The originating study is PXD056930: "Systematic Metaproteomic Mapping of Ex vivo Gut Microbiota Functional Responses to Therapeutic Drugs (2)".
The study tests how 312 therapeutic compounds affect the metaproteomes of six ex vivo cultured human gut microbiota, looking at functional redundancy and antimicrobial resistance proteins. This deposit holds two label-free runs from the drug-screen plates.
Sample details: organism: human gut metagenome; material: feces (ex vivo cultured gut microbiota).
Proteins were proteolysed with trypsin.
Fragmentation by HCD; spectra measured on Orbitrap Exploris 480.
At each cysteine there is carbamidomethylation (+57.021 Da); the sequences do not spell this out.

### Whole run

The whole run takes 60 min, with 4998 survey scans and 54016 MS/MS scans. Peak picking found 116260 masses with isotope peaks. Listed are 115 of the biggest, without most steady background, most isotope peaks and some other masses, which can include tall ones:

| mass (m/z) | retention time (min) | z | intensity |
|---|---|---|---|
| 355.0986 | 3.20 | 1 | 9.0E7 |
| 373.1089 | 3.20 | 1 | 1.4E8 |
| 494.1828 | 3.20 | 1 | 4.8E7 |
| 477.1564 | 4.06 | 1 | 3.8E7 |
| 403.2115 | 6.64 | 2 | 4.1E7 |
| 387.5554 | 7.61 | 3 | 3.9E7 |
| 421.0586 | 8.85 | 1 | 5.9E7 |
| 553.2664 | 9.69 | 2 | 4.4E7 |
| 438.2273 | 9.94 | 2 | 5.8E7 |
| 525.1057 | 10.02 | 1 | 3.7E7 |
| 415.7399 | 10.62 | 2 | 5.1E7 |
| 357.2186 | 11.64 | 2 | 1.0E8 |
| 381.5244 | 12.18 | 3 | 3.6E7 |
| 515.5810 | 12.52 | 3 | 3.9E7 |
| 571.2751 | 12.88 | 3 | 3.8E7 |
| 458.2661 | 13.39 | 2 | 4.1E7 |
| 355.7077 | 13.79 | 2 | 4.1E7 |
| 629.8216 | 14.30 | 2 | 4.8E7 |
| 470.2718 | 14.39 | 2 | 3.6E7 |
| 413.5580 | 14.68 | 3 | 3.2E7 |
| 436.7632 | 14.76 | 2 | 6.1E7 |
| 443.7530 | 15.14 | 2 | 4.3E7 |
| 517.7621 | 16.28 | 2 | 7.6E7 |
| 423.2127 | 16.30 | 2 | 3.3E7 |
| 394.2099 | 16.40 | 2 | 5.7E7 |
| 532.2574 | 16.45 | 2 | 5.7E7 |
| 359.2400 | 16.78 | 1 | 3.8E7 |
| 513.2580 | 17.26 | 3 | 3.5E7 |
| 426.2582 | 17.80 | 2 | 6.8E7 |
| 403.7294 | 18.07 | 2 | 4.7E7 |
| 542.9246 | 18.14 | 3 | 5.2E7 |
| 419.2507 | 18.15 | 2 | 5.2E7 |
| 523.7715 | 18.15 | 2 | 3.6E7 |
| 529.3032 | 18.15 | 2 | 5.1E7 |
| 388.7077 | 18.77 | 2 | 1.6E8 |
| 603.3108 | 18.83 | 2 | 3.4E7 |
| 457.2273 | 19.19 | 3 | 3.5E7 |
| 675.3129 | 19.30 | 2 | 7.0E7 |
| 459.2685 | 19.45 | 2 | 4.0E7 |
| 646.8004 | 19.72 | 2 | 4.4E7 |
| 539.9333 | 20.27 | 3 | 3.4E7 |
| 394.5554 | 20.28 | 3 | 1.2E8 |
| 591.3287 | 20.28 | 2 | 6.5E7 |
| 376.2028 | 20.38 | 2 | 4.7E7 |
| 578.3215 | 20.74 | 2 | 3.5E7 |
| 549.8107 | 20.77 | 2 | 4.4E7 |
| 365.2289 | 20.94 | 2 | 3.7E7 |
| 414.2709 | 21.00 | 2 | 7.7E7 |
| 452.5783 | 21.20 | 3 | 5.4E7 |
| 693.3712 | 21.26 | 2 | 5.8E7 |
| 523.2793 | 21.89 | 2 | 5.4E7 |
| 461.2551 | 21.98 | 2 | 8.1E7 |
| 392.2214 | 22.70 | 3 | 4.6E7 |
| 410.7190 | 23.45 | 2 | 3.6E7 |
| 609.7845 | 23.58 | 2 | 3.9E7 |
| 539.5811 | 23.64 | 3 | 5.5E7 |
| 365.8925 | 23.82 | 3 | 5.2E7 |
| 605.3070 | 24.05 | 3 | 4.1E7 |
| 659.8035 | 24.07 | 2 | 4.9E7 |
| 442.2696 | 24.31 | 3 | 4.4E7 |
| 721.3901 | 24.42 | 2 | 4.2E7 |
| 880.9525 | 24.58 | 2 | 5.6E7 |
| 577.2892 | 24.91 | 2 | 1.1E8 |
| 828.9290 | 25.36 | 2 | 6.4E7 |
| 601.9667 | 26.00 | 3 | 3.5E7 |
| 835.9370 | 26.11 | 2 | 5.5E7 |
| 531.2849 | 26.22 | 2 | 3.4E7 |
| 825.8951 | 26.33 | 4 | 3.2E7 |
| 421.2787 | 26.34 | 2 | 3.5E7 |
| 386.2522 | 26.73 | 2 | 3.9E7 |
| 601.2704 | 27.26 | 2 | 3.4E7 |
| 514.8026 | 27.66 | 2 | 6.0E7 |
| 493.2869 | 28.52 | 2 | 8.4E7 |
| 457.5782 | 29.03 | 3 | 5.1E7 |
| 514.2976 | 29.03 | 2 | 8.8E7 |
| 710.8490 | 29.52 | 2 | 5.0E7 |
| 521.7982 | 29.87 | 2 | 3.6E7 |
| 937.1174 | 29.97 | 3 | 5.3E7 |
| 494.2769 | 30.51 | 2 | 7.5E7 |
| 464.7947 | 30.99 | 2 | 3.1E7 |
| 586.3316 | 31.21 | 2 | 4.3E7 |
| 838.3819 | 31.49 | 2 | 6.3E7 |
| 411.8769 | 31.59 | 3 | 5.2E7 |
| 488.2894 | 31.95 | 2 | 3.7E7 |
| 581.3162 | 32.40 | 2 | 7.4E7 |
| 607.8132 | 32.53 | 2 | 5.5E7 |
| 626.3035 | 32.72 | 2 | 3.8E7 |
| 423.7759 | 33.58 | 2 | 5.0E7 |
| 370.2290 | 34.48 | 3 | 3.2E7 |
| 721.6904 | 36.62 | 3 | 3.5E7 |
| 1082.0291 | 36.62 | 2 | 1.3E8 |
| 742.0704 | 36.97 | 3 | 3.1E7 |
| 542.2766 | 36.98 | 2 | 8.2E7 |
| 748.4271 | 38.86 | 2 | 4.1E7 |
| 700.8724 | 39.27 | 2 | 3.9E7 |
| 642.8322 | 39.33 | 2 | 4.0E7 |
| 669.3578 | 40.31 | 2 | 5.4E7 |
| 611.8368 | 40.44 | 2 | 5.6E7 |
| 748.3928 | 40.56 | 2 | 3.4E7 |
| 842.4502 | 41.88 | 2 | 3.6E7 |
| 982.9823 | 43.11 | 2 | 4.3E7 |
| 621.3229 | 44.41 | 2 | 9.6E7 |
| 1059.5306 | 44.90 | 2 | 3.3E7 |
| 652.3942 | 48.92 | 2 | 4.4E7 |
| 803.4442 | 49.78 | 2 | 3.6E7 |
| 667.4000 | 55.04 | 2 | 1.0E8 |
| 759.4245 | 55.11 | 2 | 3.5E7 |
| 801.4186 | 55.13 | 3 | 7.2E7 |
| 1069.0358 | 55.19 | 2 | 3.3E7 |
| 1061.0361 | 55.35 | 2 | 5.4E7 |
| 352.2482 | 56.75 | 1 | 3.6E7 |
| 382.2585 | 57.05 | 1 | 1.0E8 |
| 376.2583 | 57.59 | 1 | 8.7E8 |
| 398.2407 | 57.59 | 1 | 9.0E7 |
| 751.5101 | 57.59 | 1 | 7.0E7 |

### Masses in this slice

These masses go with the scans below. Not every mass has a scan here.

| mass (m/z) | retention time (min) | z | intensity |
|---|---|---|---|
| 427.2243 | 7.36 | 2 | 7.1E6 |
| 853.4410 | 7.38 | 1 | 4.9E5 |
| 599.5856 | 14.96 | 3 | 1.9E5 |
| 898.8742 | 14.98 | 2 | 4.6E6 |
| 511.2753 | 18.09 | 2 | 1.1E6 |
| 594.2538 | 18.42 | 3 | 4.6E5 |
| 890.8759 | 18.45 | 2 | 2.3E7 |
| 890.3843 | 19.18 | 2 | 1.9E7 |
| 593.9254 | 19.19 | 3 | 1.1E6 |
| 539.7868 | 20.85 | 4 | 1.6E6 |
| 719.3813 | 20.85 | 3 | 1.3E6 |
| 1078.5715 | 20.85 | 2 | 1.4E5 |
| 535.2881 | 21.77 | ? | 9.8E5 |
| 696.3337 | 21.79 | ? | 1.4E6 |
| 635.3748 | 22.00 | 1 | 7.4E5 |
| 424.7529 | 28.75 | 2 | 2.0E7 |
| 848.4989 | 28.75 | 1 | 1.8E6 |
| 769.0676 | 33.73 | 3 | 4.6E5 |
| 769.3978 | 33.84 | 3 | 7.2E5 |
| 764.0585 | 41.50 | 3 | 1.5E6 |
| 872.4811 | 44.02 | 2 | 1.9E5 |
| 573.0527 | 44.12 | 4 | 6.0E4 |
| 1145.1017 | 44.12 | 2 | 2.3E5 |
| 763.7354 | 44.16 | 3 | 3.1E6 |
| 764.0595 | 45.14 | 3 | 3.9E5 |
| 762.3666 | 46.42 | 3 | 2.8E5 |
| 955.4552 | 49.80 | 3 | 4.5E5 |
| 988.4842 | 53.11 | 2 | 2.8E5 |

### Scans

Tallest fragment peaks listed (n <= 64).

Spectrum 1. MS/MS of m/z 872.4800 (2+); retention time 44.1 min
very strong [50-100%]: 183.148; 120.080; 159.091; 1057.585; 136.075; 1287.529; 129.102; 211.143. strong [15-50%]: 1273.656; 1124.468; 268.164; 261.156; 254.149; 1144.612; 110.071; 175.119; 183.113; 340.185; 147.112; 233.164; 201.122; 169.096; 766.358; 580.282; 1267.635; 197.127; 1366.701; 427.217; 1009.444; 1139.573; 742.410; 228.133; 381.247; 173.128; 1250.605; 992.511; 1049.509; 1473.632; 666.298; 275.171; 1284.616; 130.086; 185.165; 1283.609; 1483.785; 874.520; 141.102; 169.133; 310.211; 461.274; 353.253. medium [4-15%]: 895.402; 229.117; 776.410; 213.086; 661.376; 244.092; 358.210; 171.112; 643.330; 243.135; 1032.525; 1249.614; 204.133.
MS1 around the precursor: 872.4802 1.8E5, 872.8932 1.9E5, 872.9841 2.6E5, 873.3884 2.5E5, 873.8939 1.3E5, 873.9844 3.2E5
Fragment ions: 120.080 (imm. F); 129.102 (y1-H2O); 130.086 (y1-NH3); 147.112 (y1); 233.164 (a2); 261.156 (b2); 340.185 (internal PIE); 358.210 (b3); 427.217 (internal PIES); 461.274 (y4); 661.376 (y6); 776.410 (y7); 1057.585 (y10); 1144.612 (y11); 1273.656 (y12); 1366.701 (b13-H2O); 1483.785 (b14)
Sequence: IFPIESPAIDSITVNK
Match probability: 0.99
Probable second peptide in the scan: VTAWYDNEWGFSNR, 2+, precursor 872.89. Ions: 175.119 (y1); 201.122 (b2); 580.282 (y5); 766.358 (y6); 895.402 (y7); 1009.444 (y8); 1124.468 (y9); 1287.529 (y10)

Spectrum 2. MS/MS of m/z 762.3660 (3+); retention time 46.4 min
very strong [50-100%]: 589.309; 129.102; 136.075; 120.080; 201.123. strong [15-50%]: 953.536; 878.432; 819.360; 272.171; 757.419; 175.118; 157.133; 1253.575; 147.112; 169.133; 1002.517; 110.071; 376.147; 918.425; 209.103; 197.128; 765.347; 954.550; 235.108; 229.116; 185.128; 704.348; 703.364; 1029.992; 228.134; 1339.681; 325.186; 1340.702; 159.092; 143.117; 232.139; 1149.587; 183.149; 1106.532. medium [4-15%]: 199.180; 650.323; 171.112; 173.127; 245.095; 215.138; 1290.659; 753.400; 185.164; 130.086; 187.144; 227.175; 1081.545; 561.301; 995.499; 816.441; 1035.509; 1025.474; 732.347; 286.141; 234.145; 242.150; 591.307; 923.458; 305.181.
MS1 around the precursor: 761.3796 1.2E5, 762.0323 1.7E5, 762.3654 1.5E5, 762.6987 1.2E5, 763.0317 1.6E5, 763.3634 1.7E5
Fragment ions: 110.071 (imm. H); 136.075 (imm. Y); 175.118 (y1); 201.123 (a2); 229.116 (b2); 325.186 (internal NLP); 376.147 (internal PYD); 589.309 (y5); 704.348 (y6); 765.347 (b7); 819.360 (y7); 878.432 (b8); 918.425 (y8); 1253.575 (b11)
Sequence: DLADVHNLPYDLVDDPSMVR at M+1
Match probability: 0.90

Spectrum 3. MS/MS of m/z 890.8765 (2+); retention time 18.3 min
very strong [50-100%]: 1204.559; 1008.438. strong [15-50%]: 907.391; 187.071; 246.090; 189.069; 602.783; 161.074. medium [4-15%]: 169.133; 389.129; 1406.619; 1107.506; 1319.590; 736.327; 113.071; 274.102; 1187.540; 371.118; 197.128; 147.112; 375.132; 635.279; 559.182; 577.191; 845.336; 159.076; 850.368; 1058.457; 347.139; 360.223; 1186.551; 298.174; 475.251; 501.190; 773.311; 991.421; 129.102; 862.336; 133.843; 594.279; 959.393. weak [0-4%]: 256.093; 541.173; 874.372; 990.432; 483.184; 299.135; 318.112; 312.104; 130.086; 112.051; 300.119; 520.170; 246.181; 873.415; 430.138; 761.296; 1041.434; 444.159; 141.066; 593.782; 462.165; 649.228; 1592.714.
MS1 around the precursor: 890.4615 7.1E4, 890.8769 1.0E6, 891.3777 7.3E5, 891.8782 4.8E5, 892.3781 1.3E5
Fragment ions: 129.102 (y1-H2O); 130.086 (y1-NH3); 141.066 (internal TG-H2O); 147.112 (y1); 159.076 (internal TG); 161.074 (a2); 169.133 (internal PV-CO); 187.071 (internal GE); 189.069 (b2); 197.128 (internal PV); 246.090 (b3); 246.181 (y2); 256.093 (internal GES-H2O); 274.102 (internal GES); 298.174 (internal PVT); 300.119 (internal SN[Deamidated]P); 318.112 (internal MGE); 347.139 (a4); 360.223 (y3); 375.132 (b4); 389.129 (internal GESN[Deamidated]); 462.165 (b5); 475.251 (y4); 559.182 (b6-H2O); 577.191 (b6); 593.782 (y11-H2O++); 602.783 (y11++); 635.279 (y5); 736.327 (y6); 773.311 (b8); 850.368 (y7); 907.391 (y8); 990.432 (y9-H2O); 991.421 (y9-NH3); 1008.438 (y9); 1107.506 (y10); 1186.551 (y11-H2O); 1187.540 (y11-NH3); 1204.559 (y11); 1319.590 (y12); 1406.619 (y13)
Sequence: GMGESN[Deamidated]PVTGNTCDNVK
Match probability: 0.99

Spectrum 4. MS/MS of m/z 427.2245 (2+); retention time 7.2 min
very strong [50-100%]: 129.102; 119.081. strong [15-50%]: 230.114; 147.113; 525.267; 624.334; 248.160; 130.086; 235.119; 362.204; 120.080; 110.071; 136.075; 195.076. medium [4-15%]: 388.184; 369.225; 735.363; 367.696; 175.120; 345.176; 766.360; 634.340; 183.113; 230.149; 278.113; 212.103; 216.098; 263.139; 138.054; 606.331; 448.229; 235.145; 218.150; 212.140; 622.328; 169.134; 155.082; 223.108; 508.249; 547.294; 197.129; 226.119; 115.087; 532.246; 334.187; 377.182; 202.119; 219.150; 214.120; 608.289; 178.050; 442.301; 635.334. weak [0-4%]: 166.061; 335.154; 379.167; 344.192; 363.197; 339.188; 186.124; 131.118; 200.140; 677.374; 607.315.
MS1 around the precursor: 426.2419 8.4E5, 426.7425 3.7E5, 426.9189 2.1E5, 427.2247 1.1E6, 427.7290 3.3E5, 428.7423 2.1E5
Fragment ions: 129.102 (y1-H2O); 130.086 (y1-NH3); 136.075 (imm. Y); 147.113 (y1); 202.119 (a2); 212.103 (b2-H2O); 230.114 (b2); 230.149 (y2-H2O); 248.160 (y2); 263.139 (y4++); 344.192 (y3-H2O); 345.176 (y3-NH3); 362.204 (y3); 367.696 (y6-H2O++); 377.182 (internal VYN); 525.267 (y4); 624.334 (y5); 735.363 (y6-NH3)
Sequence: TQVYNTK
Match probability: 0.99

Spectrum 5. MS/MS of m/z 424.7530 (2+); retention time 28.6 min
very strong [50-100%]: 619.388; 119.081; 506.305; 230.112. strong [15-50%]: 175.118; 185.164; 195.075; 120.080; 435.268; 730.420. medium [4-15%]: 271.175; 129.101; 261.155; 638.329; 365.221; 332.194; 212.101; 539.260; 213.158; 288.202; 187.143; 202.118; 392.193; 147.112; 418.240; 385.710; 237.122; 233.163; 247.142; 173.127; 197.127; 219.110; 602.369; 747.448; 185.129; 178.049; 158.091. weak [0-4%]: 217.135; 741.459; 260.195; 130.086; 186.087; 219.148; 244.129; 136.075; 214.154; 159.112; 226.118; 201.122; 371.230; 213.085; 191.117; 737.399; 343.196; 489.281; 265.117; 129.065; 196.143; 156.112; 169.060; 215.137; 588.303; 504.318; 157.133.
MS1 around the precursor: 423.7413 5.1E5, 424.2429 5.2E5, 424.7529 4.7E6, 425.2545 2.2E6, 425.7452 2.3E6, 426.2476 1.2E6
Fragment ions: 120.080 (imm. F); 157.133 (internal IA-CO); 158.091 (y1-NH3); 175.118 (y1); 185.129 (internal IA); 191.117 (internal AF-CO); 202.118 (a2); 212.101 (b2-H2O); 213.085 (b2-NH3); 219.110 (internal AF); 230.112 (b2); 271.175 (y2-NH3); 288.202 (y2); 332.194 (internal IAF); 343.196 (b3); 418.240 (y3-NH3); 435.268 (y3); 489.281 (y4-NH3); 506.305 (y4); 602.369 (y5-NH3); 619.388 (y5); 730.420 (y6-NH3); 747.448 (y6)
Sequence: TQIAFIR
Match probability: 0.99
Probable second peptide in the scan: LVVFMNK, 2+, precursor 425.75. Ions: 147.112 (y1); 213.158 (b2); 261.155 (y2); 392.193 (y3); 539.260 (y4); 638.329 (y5); 737.399 (y6)

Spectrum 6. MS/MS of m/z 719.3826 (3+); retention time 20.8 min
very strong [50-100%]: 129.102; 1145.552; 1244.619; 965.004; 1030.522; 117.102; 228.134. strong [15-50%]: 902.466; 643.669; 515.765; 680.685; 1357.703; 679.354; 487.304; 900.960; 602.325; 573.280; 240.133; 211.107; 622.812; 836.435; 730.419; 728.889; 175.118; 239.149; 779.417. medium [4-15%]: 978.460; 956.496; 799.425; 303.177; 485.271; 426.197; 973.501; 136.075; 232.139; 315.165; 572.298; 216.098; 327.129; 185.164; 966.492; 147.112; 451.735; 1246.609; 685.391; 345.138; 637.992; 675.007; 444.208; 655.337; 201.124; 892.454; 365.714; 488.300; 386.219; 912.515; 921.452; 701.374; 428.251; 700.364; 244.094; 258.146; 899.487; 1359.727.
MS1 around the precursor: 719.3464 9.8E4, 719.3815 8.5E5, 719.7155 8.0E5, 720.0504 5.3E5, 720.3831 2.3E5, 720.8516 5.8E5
Fragment ions: 175.118 (y1); 201.124 (internal TV); 211.107 (b2-NH3); 216.098 (internal NT); 228.134 (b2); 232.139 (y2); 240.133 (internal KE-H2O); 244.094 (internal EN); 258.146 (internal KE); 303.177 (y3); 315.165 (internal NTV); 327.129 (internal ENT-H2O); 345.138 (internal ENT); 365.714 (y7++); 428.251 (internal NTVI); 444.208 (internal ENTV); 451.735 (y9++); 485.271 (b4); 487.304 (y5); 515.765 (y11++); 573.280 (y12++); 602.325 (y6); 622.812 (y13++); 643.669 (y19+++); 679.354 (y14++); 700.364 (b6); 728.889 (y15++); 730.419 (y7); 779.417 (y16++); 799.425 (b7); 836.435 (y17++); 892.454 (y18-NH3++); 900.960 (y18++); 902.466 (y9); 912.515 (b8); 965.004 (y19++); 973.501 (y10); 1030.522 (y11); 1145.552 (y12); 1244.619 (y13); 1357.703 (y14)
Sequence: VQKENTVIVDGAGDKDAIAGR
Match probability: 0.99

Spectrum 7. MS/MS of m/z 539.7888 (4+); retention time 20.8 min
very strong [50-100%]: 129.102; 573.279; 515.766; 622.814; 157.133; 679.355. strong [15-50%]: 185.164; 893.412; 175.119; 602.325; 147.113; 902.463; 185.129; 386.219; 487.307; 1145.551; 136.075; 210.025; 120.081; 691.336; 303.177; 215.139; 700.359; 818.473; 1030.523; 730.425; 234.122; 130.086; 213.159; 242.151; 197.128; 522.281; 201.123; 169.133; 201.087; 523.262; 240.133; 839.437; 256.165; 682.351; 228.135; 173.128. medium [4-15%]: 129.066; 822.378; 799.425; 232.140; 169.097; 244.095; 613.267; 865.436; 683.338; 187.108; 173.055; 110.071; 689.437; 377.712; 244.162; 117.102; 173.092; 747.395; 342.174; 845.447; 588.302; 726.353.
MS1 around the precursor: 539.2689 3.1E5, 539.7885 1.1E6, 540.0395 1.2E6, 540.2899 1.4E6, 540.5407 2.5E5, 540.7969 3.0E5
Same neutral mass as scan 6, at another charge and at about the same time. The peaks in common include scan 6's y7, y9, y11, y11++, y12, y12++, y13++ and y14++.
Fragment ions: 129.066 (internal GA); 157.133 (internal AI-CO); 173.055 (internal DG); 173.128 (internal TV-CO); 175.119 (y1); 185.129 (internal AI); 185.164 (internal VI-CO); 201.123 (internal TV); 213.159 (internal VI); 228.135 (b2); 232.140 (y2); 242.151 (internal IAG); 256.165 (internal AIA); 303.177 (y3); 342.174 (b6-NH3++); 515.766 (y11++); 573.279 (y12++); 602.325 (y6); 622.814 (y13++); 679.355 (y14++); 682.351 (b6-H2O); 683.338 (b6-NH3); 700.359 (b6); 730.425 (y7); 799.425 (b7); 845.447 (y8); 902.463 (y9); 1030.523 (y11); 1145.551 (y12)
Sequence: VQKENTVIVDGAGDKDAIAGR
Match probability: 0.99

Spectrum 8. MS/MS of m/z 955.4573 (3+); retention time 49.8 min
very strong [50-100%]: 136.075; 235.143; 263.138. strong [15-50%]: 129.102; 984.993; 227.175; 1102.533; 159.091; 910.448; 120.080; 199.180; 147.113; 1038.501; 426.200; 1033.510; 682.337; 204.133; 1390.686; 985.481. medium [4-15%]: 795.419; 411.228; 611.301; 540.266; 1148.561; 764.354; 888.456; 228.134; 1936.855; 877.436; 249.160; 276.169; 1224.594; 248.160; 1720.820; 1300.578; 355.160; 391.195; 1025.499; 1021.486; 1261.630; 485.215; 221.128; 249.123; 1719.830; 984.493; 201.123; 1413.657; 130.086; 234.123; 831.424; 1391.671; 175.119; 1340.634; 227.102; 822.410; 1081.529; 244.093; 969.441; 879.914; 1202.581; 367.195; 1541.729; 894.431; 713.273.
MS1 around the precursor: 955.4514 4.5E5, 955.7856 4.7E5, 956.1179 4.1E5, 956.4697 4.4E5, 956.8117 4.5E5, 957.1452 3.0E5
Fragment ions: 120.080 (imm. F); 129.102 (y1-H2O); 130.086 (y1-NH3); 136.075 (imm. Y); 147.113 (y1); 159.091 (imm. W); 227.102 (internal PE); 228.134 (internal LN); 235.143 (a2); 244.093 (internal QD); 248.160 (y2); 263.138 (b2); 276.169 (internal FK); 355.160 (internal PEQ); 391.195 (internal YLN); 411.228 (y3); 426.200 (b3); 540.266 (y4); 611.301 (y5); 682.337 (y6); 713.273 (internal PEQDQD); 795.419 (y7); 910.448 (y8); 969.441 (b15-NH3++); 1021.486 (y9-NH3); 1038.501 (y9); 1224.594 (y10); 1300.578 (b21-NH3++); 1936.855 (y16)
Sequence: VYYLNFKPEQDQDWQDLAAEYTK
Match probability: 0.99
Probable second peptide in the scan: ILLSSM[Oxidation]PGCAVTEVEIDGVLHEYSTK, 3+, precursor 955.46. Ions: 227.175 (b2); 764.354 (y6); 877.436 (y7); 1148.561 (y10); 1261.630 (y11); 1390.686 (y12); 1719.830 (y15)

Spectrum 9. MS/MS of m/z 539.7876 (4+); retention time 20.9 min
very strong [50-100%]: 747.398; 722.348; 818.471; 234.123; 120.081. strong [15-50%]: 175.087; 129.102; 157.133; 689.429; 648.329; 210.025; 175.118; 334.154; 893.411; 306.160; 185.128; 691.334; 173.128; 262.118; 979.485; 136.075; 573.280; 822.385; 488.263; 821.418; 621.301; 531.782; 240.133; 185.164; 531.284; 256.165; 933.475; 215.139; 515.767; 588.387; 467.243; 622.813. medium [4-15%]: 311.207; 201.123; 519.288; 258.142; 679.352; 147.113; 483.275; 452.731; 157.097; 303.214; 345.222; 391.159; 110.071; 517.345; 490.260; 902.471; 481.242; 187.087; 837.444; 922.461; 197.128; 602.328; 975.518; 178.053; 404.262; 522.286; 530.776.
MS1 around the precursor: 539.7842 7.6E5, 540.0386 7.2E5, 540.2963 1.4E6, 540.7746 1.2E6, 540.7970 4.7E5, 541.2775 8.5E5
Same neutral mass as scan 6, at another charge and at about the same time. Recurring here: scan 6's y1, y6, y9, y11++, y12++, y13++ and y14++.
Fragment ions: 175.118 (y1); 515.767 (y11++); 573.280 (y12++); 602.328 (y6); 622.813 (y13++); 679.352 (y14++); 902.471 (y9)
Sequence: VQKENTVIVDGAGDKDAIAGR
Match probability: 0.90

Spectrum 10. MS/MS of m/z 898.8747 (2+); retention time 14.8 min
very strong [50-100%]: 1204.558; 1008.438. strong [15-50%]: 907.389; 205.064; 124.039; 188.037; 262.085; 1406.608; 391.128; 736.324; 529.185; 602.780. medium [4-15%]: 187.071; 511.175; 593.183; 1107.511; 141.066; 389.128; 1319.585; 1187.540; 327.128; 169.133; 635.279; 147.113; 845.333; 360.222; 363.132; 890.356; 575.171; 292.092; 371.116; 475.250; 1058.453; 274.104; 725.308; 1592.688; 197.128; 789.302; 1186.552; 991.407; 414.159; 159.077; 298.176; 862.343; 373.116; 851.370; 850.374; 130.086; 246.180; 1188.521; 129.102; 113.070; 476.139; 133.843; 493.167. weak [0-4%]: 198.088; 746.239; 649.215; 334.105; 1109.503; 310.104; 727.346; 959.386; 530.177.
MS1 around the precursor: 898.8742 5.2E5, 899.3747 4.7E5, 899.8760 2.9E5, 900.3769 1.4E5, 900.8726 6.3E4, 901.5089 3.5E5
Relative to scan 3, this peptide measures about 16.00 Da heavier. The peaks in common include that scan's y7, y8, y9, y10, y11, y11++, y12 and y13. Moved by the same mass: that scan's b2 to 205.064, b3 to 262.085, b4 to 391.128, b6 to 593.183, b8 to 789.302.
Fragment ions: 129.102 (y1-H2O); 130.086 (y1-NH3); 141.066 (b2-CH4SO); 147.113 (y1); 159.077 (internal TG); 169.133 (internal PV-CO); 187.071 (internal GE); 197.128 (internal PV); 198.088 (b3-CH4SO); 205.064 (b2); 246.180 (y2); 262.085 (b3); 274.104 (internal GES); 298.176 (internal PVT); 327.128 (b4-CH4SO); 334.105 (internal M[Oxidation]GE); 360.222 (y3); 363.132 (a4); 373.116 (b4-H2O); 389.128 (internal GESN[Deamidated]); 391.128 (b4); 414.159 (b5-CH4SO); 475.250 (y4); 529.185 (b6-CH4SO); 575.171 (b6-H2O); 593.183 (b6); 602.780 (y11++); 635.279 (y5); 725.308 (b8-CH4SO); 736.324 (y6); 789.302 (b8); 850.374 (y7); 851.370 (y7 isotope); 890.356 (b9); 907.389 (y8); 991.407 (y9-NH3); 1008.438 (y9); 1107.511 (y10); 1186.552 (y11-H2O); 1187.540 (y11-NH3); 1204.558 (y11); 1319.585 (y12); 1406.608 (y13); 1592.688 (y15)
Sequence: GM[Oxidation]GESN[Deamidated]PVTGNTCDNVK
Match probability: 0.99

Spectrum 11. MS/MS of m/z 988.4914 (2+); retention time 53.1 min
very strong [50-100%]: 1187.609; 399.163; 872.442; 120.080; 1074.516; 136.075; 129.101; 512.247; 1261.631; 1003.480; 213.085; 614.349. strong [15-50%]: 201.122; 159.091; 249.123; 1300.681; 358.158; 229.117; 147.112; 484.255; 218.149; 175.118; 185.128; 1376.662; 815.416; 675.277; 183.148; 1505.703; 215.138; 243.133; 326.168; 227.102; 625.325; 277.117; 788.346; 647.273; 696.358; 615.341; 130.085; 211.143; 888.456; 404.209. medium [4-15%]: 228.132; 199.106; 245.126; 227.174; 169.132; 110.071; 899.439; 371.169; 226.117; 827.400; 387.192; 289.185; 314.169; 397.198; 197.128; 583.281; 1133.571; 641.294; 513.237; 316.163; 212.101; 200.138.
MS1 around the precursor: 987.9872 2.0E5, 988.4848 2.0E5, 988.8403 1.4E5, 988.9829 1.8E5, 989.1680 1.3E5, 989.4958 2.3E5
Fragment ions: no ion series assigned
Sequence: unidentified

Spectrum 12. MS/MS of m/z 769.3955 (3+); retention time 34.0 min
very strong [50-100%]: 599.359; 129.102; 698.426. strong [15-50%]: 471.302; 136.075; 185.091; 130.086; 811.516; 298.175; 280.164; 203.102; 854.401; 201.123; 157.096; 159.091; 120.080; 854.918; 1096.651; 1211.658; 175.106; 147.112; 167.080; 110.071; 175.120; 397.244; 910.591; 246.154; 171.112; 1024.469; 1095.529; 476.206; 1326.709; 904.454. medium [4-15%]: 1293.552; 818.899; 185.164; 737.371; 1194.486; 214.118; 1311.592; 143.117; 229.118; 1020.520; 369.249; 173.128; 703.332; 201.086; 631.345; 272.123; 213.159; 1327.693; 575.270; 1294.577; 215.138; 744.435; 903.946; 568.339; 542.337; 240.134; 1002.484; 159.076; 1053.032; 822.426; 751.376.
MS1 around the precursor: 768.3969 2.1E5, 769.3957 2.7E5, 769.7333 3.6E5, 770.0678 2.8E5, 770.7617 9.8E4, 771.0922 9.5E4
Fragment ions: 136.075 (imm. Y); 175.106 (a2); 175.120 (y1); 185.091 (b2-H2O); 203.102 (b2); 240.134 (internal APA); 280.164 (internal PSI-H2O); 298.175 (internal PSI); 369.249 (internal VLVG); 397.244 (internal PSIV); 471.302 (y4); 542.337 (y5); 599.359 (y6); 631.345 (internal PSIVAY); 698.426 (y7); 737.371 (y14++); 811.516 (y8); 818.899 (y15++); 903.946 (y17++); 904.454 (y17++ isotope); 910.591 (y9); 1096.651 (y11); 1211.658 (y12); 1326.709 (y13)
Sequence: TTPSIVAYM[Oxidation]DN[Deamidated]GEVLVGAPAKR
Match probability: 0.98

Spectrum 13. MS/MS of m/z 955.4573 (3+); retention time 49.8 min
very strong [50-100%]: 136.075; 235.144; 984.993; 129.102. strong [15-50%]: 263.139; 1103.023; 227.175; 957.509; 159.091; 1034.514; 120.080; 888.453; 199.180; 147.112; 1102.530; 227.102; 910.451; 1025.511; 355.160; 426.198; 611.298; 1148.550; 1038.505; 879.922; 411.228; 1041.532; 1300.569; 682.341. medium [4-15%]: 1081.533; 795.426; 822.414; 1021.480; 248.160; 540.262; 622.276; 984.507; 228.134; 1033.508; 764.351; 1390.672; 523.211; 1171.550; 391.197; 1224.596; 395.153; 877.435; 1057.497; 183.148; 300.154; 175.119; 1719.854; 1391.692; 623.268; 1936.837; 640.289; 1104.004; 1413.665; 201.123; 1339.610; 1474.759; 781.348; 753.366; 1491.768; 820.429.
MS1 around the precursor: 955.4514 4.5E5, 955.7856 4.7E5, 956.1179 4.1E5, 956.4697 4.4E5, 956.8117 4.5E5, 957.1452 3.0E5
The same precursor as scan 8 and at about the same time. Shared peaks include that scan's y4, y5, y6, y7, y8, y9, y10 and y16.
Fragment ions: 120.080 (imm. F); 129.102 (y1-H2O); 136.075 (imm. Y); 147.112 (y1); 159.091 (imm. W); 227.102 (internal PE); 228.134 (internal LN); 235.144 (a2); 248.160 (y2); 263.139 (b2); 300.154 (internal DLA); 355.160 (internal PEQ); 391.197 (internal YLN); 411.228 (y3); 426.198 (b3); 540.262 (y4); 611.298 (y5); 682.341 (y6); 795.426 (y7); 910.451 (y8); 1021.480 (y9-NH3); 1038.505 (y9); 1224.596 (y10); 1300.569 (b21-NH3++); 1339.610 (y11); 1936.837 (y16)
Sequence: VYYLNFKPEQDQDWQDLAAEYTK
Match probability: 0.99
Probable second peptide in the scan: ILLSSM[Oxidation]PGCAVTEVEIDGVLHEYSTK, 3+, precursor 955.46. Ions: 227.175 (b2); 764.351 (y6); 877.435 (y7); 1148.550 (y10); 1390.672 (y12)

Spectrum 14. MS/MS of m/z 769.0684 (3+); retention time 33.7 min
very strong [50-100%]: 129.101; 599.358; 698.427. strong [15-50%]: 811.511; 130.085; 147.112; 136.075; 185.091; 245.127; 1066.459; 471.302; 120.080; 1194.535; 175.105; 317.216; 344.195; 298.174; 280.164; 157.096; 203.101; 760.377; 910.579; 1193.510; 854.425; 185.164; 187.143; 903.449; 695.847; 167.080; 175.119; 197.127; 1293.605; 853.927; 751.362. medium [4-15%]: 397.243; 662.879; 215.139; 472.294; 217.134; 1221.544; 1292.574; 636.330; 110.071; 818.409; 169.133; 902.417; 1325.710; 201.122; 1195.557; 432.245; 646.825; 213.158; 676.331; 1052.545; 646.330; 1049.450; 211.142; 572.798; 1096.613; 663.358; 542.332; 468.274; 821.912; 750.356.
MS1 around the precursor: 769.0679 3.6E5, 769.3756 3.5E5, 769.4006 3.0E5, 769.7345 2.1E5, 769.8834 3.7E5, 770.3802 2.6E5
Relative to scan 12, the neutral mass is about 0.98 Da lighter. Recurring here: that scan's b2, y1, y4, y5, y6, y7, y8 and y9. Moved by the same mass, divided by the ion's charge: that scan's y13 to 1325.710, y15++ to 818.409, y17++ to 903.449.
Fragment ions: 136.075 (imm. Y); 175.105 (a2); 175.119 (y1); 185.091 (b2-H2O); 203.101 (b2); 280.164 (internal PSI-H2O); 298.174 (internal PSI); 397.243 (internal PSIV); 471.302 (y4); 542.332 (y5); 599.358 (y6); 663.358 (y13++); 698.427 (y7); 811.511 (y8); 818.409 (y15++); 853.927 (y16++); 854.425 (y16++ isotope); 903.449 (y17++); 910.579 (y9); 1325.710 (y13)
Sequence: TTPSIVAYM[Oxidation]DNGEVLVGAPAKR
Match probability: 0.99

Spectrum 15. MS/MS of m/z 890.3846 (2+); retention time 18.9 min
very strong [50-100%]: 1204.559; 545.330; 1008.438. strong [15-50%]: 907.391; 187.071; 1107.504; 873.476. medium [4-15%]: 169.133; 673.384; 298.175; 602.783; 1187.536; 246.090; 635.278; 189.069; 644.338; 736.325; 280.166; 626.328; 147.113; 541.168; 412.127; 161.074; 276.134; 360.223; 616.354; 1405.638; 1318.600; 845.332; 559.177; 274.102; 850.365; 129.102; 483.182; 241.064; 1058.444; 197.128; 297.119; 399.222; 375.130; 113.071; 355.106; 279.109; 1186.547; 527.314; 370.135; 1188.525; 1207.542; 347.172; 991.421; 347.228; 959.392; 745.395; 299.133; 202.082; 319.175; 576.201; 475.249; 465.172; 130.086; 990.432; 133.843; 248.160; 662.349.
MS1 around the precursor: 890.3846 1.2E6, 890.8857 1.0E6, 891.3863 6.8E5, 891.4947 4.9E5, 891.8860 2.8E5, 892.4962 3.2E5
Relative to scan 3, this peptide measures about 0.98 Da lighter. The peaks in common include that scan's y5, y6, y7, y8, y9, y10, y11 and y11++. Moved by the same mass: scan 3's b6 to 576.201, y12 to 1318.600, y13 to 1405.638.
Fragment ions: 129.102 (y1-H2O); 130.086 (y1-NH3); 147.113 (y1); 161.074 (a2); 169.133 (internal PV-CO); 187.071 (internal GE); 189.069 (b2); 197.128 (internal PV); 202.082 (internal SN); 246.090 (b3); 274.102 (internal GES); 280.166 (internal PVT-H2O); 298.175 (internal PVT); 299.133 (internal SNP); 360.223 (y3); 375.130 (b4); 475.249 (y4); 559.177 (b6-NH3); 576.201 (b6); 602.783 (y11++); 635.278 (y5); 736.325 (y6); 850.365 (y7); 907.391 (y8); 990.432 (y9-H2O); 991.421 (y9-NH3); 1008.438 (y9); 1107.504 (y10); 1186.547 (y11-H2O); 1187.536 (y11-NH3); 1204.559 (y11); 1318.600 (y12); 1405.638 (y13)
Sequence: GMGESNPVTGNTCDNVK
Match probability: 0.99

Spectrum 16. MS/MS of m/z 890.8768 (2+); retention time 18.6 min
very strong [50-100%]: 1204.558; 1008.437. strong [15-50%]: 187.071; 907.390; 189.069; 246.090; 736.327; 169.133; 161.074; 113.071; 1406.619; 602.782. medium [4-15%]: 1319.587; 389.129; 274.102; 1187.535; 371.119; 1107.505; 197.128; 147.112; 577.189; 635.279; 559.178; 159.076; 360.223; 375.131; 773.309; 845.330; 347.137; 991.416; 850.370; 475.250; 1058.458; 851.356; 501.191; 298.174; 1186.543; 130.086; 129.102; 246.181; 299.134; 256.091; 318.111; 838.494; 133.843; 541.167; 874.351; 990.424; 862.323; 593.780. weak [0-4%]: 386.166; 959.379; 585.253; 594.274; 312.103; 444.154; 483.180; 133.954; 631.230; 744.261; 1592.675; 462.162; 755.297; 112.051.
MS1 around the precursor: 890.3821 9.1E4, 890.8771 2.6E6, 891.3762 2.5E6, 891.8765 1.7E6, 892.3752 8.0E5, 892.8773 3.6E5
The same precursor as scan 3 and at about the same time. The peaks in common include scan 3's y7, y8, y9, y10, y11, y11++, y12 and y13.
Fragment ions: 129.102 (y1-H2O); 130.086 (y1-NH3); 147.112 (y1); 159.076 (internal TG); 161.074 (a2); 169.133 (internal PV-CO); 187.071 (internal GE); 189.069 (b2); 197.128 (internal PV); 246.090 (b3); 246.181 (y2); 256.091 (internal GES-H2O); 274.102 (internal GES); 298.174 (internal PVT); 318.111 (internal MGE); 347.137 (a4); 360.223 (y3); 375.131 (b4); 389.129 (internal GESN[Deamidated]); 444.154 (b5-H2O); 462.162 (b5); 475.250 (y4); 559.178 (b6-H2O); 577.189 (b6); 593.780 (y11-H2O++); 594.274 (y11-NH3++); 602.782 (y11++); 635.279 (y5); 736.327 (y6); 755.297 (b8-H2O); 773.309 (b8); 850.370 (y7); 874.351 (b9); 907.390 (y8); 990.424 (y9-H2O); 991.416 (y9-NH3); 1008.437 (y9); 1107.505 (y10); 1186.543 (y11-H2O); 1187.535 (y11-NH3); 1204.558 (y11); 1319.587 (y12); 1406.619 (y13); 1592.675 (y15)
Sequence: GMGESN[Deamidated]PVTGNTCDNVK
Match probability: 0.99

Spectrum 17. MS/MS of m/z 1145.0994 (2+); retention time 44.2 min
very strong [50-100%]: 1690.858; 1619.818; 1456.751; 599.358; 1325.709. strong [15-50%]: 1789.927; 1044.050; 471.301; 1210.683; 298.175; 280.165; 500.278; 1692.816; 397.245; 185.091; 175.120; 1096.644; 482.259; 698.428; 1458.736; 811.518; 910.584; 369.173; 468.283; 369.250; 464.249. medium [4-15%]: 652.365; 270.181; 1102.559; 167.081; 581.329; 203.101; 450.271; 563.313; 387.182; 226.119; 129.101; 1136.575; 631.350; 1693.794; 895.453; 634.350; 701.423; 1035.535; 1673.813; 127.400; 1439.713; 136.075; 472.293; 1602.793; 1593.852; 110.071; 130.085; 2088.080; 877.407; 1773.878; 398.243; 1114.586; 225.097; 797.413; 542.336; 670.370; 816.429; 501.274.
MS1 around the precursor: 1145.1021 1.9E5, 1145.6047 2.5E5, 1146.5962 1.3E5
Compared with scan 14, the neutral mass is about 16.00 Da lighter. Recurring here: that scan's y1, y4, y5, y6, y7, y8, y9 and y13. Moved by the same mass, divided by the ion's charge: scan 14's y17++ to 895.453.
Fragment ions: 136.075 (imm. Y); 175.120 (y1); 185.091 (b2-H2O); 203.101 (b2); 226.119 (internal GAP); 270.181 (internal LVG); 280.165 (internal PSI-H2O); 298.175 (internal PSI); 369.173 (b4-H2O); 369.250 (internal VLVG); 387.182 (b4); 397.245 (internal PSIV); 468.283 (internal PSIVA); 471.301 (y4); 482.259 (b5-H2O); 500.278 (b5); 542.336 (y5); 581.329 (b6-H2O); 599.358 (y6); 652.365 (b7-H2O); 670.370 (b7); 698.428 (y7); 811.518 (y8); 895.453 (y17++); 910.584 (y9); 1035.535 (y20-NH3++); 1044.050 (y20++); 1096.644 (y11); 1136.575 (parent-NH3++); 1210.683 (y12); 1325.709 (y13); 1439.713 (y14-NH3); 1456.751 (y14); 1602.793 (y15-NH3); 1619.818 (y15); 1673.813 (b16-NH3); 1690.858 (b16); 1789.927 (y17)
Sequence: TTPSIVAYMDNGEVLVGAPAKR
Match probability: 0.99

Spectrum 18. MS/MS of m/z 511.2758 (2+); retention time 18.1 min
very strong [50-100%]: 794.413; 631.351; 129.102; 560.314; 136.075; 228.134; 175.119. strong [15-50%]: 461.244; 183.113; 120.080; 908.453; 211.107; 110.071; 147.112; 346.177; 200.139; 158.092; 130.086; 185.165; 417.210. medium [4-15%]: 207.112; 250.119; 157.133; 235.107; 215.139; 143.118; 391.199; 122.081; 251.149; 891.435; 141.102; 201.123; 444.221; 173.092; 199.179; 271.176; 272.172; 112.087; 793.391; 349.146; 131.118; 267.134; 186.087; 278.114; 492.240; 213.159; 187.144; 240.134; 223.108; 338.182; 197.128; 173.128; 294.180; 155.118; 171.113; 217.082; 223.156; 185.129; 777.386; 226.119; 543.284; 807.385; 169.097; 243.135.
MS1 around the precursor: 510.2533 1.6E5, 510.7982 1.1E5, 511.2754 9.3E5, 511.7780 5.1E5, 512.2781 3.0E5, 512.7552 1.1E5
Fragment ions: 112.087 (imm. R-NH3); 136.075 (imm. Y); 143.118 (internal AV-CO); 158.092 (y1-NH3); 171.113 (internal AV); 173.092 (internal TA); 175.119 (y1); 200.139 (a2); 207.112 (internal YA-CO); 211.107 (b2-NH3); 228.134 (b2); 235.107 (internal YA); 250.119 (internal NY-CO); 278.114 (internal NY); 391.199 (b3); 444.221 (b4-H2O); 461.244 (y4); 560.314 (y5); 631.351 (y6); 777.386 (y7-NH3); 794.413 (y7); 891.435 (y8-NH3); 908.453 (y8)
Sequence: LNYAVNTAR
Match probability: 0.99

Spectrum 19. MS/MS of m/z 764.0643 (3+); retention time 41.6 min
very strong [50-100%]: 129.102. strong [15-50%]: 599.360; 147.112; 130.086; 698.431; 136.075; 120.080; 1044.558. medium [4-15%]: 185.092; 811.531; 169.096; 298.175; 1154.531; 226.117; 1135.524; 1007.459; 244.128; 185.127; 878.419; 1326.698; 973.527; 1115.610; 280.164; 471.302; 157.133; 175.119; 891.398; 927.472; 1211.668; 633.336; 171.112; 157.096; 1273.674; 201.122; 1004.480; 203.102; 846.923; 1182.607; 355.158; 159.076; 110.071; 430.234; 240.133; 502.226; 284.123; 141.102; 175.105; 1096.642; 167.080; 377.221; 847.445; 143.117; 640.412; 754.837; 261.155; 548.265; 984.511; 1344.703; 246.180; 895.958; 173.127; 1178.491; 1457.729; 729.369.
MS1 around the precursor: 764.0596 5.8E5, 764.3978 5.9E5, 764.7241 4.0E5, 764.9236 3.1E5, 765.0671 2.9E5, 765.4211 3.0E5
Against scan 17, the neutral mass is about 0.99 Da heavier. The peaks in common include that scan's b2, y1, y4, y6, y7 and y11. Shifted by that mass, divided by the ion's charge: scan 17's y12 to 1211.668, y13 to 1326.698, y14 to 1457.729, y17++ to 895.958.
Fragment ions: 136.075 (imm. Y); 175.105 (a2); 175.119 (y1); 185.092 (b2-H2O); 203.102 (b2); 226.117 (internal GAP); 240.133 (internal APA); 280.164 (internal PSI-H2O); 298.175 (internal PSI); 471.302 (y4); 599.360 (y6); 698.431 (y7); 729.369 (y14++); 895.958 (y17++); 1096.642 (y11); 1211.668 (y12); 1326.698 (y13); 1457.729 (y14)
Sequence: TTPSIVAYMDN[Deamidated]GEVLVGAPAKR
Match probability: 0.98

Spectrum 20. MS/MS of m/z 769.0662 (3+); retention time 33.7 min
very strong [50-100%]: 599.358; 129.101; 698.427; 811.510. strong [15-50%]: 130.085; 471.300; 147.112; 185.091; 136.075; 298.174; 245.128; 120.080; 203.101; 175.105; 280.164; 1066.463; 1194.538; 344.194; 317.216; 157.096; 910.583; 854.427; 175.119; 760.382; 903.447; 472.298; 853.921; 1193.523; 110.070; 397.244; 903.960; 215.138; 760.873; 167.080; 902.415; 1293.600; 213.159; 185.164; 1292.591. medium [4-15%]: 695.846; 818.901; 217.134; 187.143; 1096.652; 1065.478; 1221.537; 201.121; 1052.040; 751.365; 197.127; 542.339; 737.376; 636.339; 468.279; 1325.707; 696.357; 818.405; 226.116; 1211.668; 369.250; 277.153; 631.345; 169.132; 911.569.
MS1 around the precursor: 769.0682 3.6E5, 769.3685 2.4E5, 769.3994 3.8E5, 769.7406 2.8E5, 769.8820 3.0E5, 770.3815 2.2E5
Same precursor as scan 14 and at about the same time. Recurring here: that scan's y6, y7, y8, y9, y13, y15++, y16++ and y17++.
Fragment ions: 136.075 (imm. Y); 175.105 (a2); 175.119 (y1); 185.091 (b2-H2O); 203.101 (b2); 226.116 (internal GAP); 280.164 (internal PSI-H2O); 298.174 (internal PSI); 397.244 (internal PSIV); 468.279 (internal PSIVA); 471.300 (y4); 542.339 (y5); 599.358 (y6); 631.345 (internal PSIVAY); 698.427 (y7); 811.510 (y8); 818.405 (y15++); 818.901 (y15++ isotope); 853.921 (y16++); 854.427 (y16++ isotope); 903.447 (y17++); 910.583 (y9); 1052.040 (y20++); 1096.652 (y11); 1325.707 (y13)
Sequence: TTPSIVAYM[Oxidation]DNGEVLVGAPAKR
Match probability: 0.99

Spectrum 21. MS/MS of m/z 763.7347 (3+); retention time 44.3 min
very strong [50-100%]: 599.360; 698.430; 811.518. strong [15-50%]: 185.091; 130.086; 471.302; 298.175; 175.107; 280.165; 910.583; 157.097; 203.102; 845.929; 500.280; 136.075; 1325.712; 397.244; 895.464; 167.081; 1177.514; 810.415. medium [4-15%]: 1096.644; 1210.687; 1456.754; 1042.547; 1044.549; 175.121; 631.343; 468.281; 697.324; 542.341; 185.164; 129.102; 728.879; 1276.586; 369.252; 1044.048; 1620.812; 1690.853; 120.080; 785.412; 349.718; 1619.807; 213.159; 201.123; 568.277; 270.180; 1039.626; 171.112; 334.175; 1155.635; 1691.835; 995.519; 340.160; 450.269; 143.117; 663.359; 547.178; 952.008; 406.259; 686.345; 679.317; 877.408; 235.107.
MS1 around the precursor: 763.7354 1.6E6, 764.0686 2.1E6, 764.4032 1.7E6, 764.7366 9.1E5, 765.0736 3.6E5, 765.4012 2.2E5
The same neutral mass as scan 17, at another charge and at about the same time. Shared peaks include that scan's y9, y11, y12, y13, y14, y15, y17++ and y20++.
Fragment ions: 129.102 (internal VG-CO); 136.075 (imm. Y); 143.117 (internal VA-CO); 157.097 (internal VG); 171.112 (internal VA); 175.107 (a2); 175.121 (y1); 185.091 (b2-H2O); 185.164 (internal IV-CO); 201.123 (internal SI); 203.102 (b2); 213.159 (internal IV); 235.107 (internal AY); 270.180 (internal LVG); 280.165 (internal PSI-H2O); 298.175 (internal PSI); 334.175 (internal VAY); 349.718 (y7++); 397.244 (internal PSIV); 406.259 (y8++); 468.281 (internal PSIVA); 471.302 (y4); 542.341 (y5); 599.360 (y6); 631.343 (internal PSIVAY); 663.359 (y13++); 698.430 (y7); 728.879 (y14++); 810.415 (y15++); 811.518 (y8); 845.929 (y16++); 895.464 (y17++); 910.583 (y9); 952.008 (y18++); 995.519 (y19++); 1039.626 (y10); 1044.048 (y20++); 1044.549 (y20++ isotope); 1096.644 (y11); 1210.687 (y12); 1325.712 (y13); 1456.754 (y14); 1619.807 (y15); 1620.812 (y15 isotope)
Sequence: TTPSIVAYMDNGEVLVGAPAKR
Match probability: 0.99

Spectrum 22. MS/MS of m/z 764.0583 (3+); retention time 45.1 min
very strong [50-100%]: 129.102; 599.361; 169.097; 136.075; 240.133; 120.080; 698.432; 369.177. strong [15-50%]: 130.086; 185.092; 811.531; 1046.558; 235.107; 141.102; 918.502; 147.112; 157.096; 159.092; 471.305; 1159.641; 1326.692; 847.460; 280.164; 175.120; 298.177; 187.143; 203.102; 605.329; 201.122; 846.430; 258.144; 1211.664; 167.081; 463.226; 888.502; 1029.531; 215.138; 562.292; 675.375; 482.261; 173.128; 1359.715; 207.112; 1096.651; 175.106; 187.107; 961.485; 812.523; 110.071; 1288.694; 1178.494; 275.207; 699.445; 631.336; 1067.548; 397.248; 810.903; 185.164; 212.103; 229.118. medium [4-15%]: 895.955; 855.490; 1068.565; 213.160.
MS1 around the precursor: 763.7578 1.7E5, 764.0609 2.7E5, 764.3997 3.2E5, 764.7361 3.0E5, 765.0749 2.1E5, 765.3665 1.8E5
Same precursor as scan 19, but 4 min later. Recurring here: that scan's y1, y4, y6, y7, y11, y12, y13 and y17++.
Fragment ions: 136.075 (imm. Y); 175.106 (a2); 175.120 (y1); 185.092 (b2-H2O); 203.102 (b2); 240.133 (internal APA); 280.164 (internal PSI-H2O); 298.177 (internal PSI); 369.177 (b4-H2O); 471.305 (y4); 482.261 (b5-H2O); 599.361 (y6); 698.432 (y7); 810.903 (y15++); 846.430 (y16++); 895.955 (y17++); 1096.651 (y11); 1211.664 (y12); 1326.692 (y13)
Sequence: TTPSIVAYMDN[Deamidated]GEVLVGAPAKR
Match probability: 0.98

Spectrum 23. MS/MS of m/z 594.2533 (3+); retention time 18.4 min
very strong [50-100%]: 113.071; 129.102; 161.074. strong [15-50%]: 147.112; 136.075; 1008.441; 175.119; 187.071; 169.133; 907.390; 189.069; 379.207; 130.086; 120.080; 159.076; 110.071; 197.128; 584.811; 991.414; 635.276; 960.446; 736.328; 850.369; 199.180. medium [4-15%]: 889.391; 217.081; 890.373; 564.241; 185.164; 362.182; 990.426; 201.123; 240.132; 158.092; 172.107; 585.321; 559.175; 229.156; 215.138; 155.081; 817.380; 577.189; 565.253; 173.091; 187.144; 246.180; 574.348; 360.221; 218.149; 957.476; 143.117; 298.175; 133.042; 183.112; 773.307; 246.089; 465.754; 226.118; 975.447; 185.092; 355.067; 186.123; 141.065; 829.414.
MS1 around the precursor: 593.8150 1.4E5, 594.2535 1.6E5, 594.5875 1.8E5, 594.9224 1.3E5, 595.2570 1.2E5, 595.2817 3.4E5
Same neutral mass as scan 3, at another charge and at about the same time. Shared peaks include that scan's y1, y2, y3, y5, y6, y7, y8 and y9.
Fragment ions: 129.102 (y1-H2O); 130.086 (y1-NH3); 133.042 (imm. C(cam)); 147.112 (y1); 161.074 (a2); 189.069 (b2); 229.156 (y2-NH3); 246.089 (b3); 246.180 (y2); 298.175 (internal PVT); 360.221 (y3); 559.175 (b6-H2O); 577.189 (b6); 635.276 (y5); 736.328 (y6); 773.307 (b8); 850.369 (y7); 889.391 (y8-H2O); 890.373 (y8-NH3); 907.390 (y8); 990.426 (y9-H2O); 991.414 (y9-NH3); 1008.441 (y9)
Sequence: GMGESN[Deamidated]PVTGNTCDNVK
Match probability: 0.95

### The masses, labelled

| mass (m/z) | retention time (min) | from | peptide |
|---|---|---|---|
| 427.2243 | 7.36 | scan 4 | TQVYNTK |
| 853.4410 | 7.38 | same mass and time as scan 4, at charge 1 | TQVYNTK |
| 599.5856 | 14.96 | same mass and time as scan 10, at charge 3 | GM[Oxidation]GESN[Deamidated]PVTGNTCDNVK |
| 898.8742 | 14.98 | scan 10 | GM[Oxidation]GESN[Deamidated]PVTGNTCDNVK |
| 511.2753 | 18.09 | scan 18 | LNYAVNTAR |
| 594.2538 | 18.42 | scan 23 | GMGESN[Deamidated]PVTGNTCDNVK |
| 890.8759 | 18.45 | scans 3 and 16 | GMGESN[Deamidated]PVTGNTCDNVK |
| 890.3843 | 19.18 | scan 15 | GMGESNPVTGNTCDNVK |
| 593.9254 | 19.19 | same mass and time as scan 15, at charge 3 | GMGESNPVTGNTCDNVK |
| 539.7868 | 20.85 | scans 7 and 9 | VQKENTVIVDGAGDKDAIAGR |
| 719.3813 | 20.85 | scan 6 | VQKENTVIVDGAGDKDAIAGR |
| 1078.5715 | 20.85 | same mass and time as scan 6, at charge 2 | VQKENTVIVDGAGDKDAIAGR |
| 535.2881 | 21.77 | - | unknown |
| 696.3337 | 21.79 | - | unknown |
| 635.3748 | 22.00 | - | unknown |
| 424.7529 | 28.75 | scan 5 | TQIAFIR |
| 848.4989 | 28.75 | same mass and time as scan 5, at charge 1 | TQIAFIR |
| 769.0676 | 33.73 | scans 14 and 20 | TTPSIVAYM[Oxidation]DNGEVLVGAPAKR |
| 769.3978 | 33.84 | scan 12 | TTPSIVAYM[Oxidation]DN[Deamidated]GEVLVGAPAKR |
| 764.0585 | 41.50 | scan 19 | TTPSIVAYMDN[Deamidated]GEVLVGAPAKR |
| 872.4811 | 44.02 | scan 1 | IFPIESPAIDSITVNK |
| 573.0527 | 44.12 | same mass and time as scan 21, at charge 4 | TTPSIVAYMDNGEVLVGAPAKR |
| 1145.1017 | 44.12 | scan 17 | TTPSIVAYMDNGEVLVGAPAKR |
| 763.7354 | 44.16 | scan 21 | TTPSIVAYMDNGEVLVGAPAKR |
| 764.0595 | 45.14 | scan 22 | TTPSIVAYMDN[Deamidated]GEVLVGAPAKR |
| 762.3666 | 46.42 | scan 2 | DLADVHNLPYDLVDDPSMVR at M+1 |
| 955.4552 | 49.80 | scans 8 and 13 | VYYLNFKPEQDQDWQDLAAEYTK |
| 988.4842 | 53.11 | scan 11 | unknown |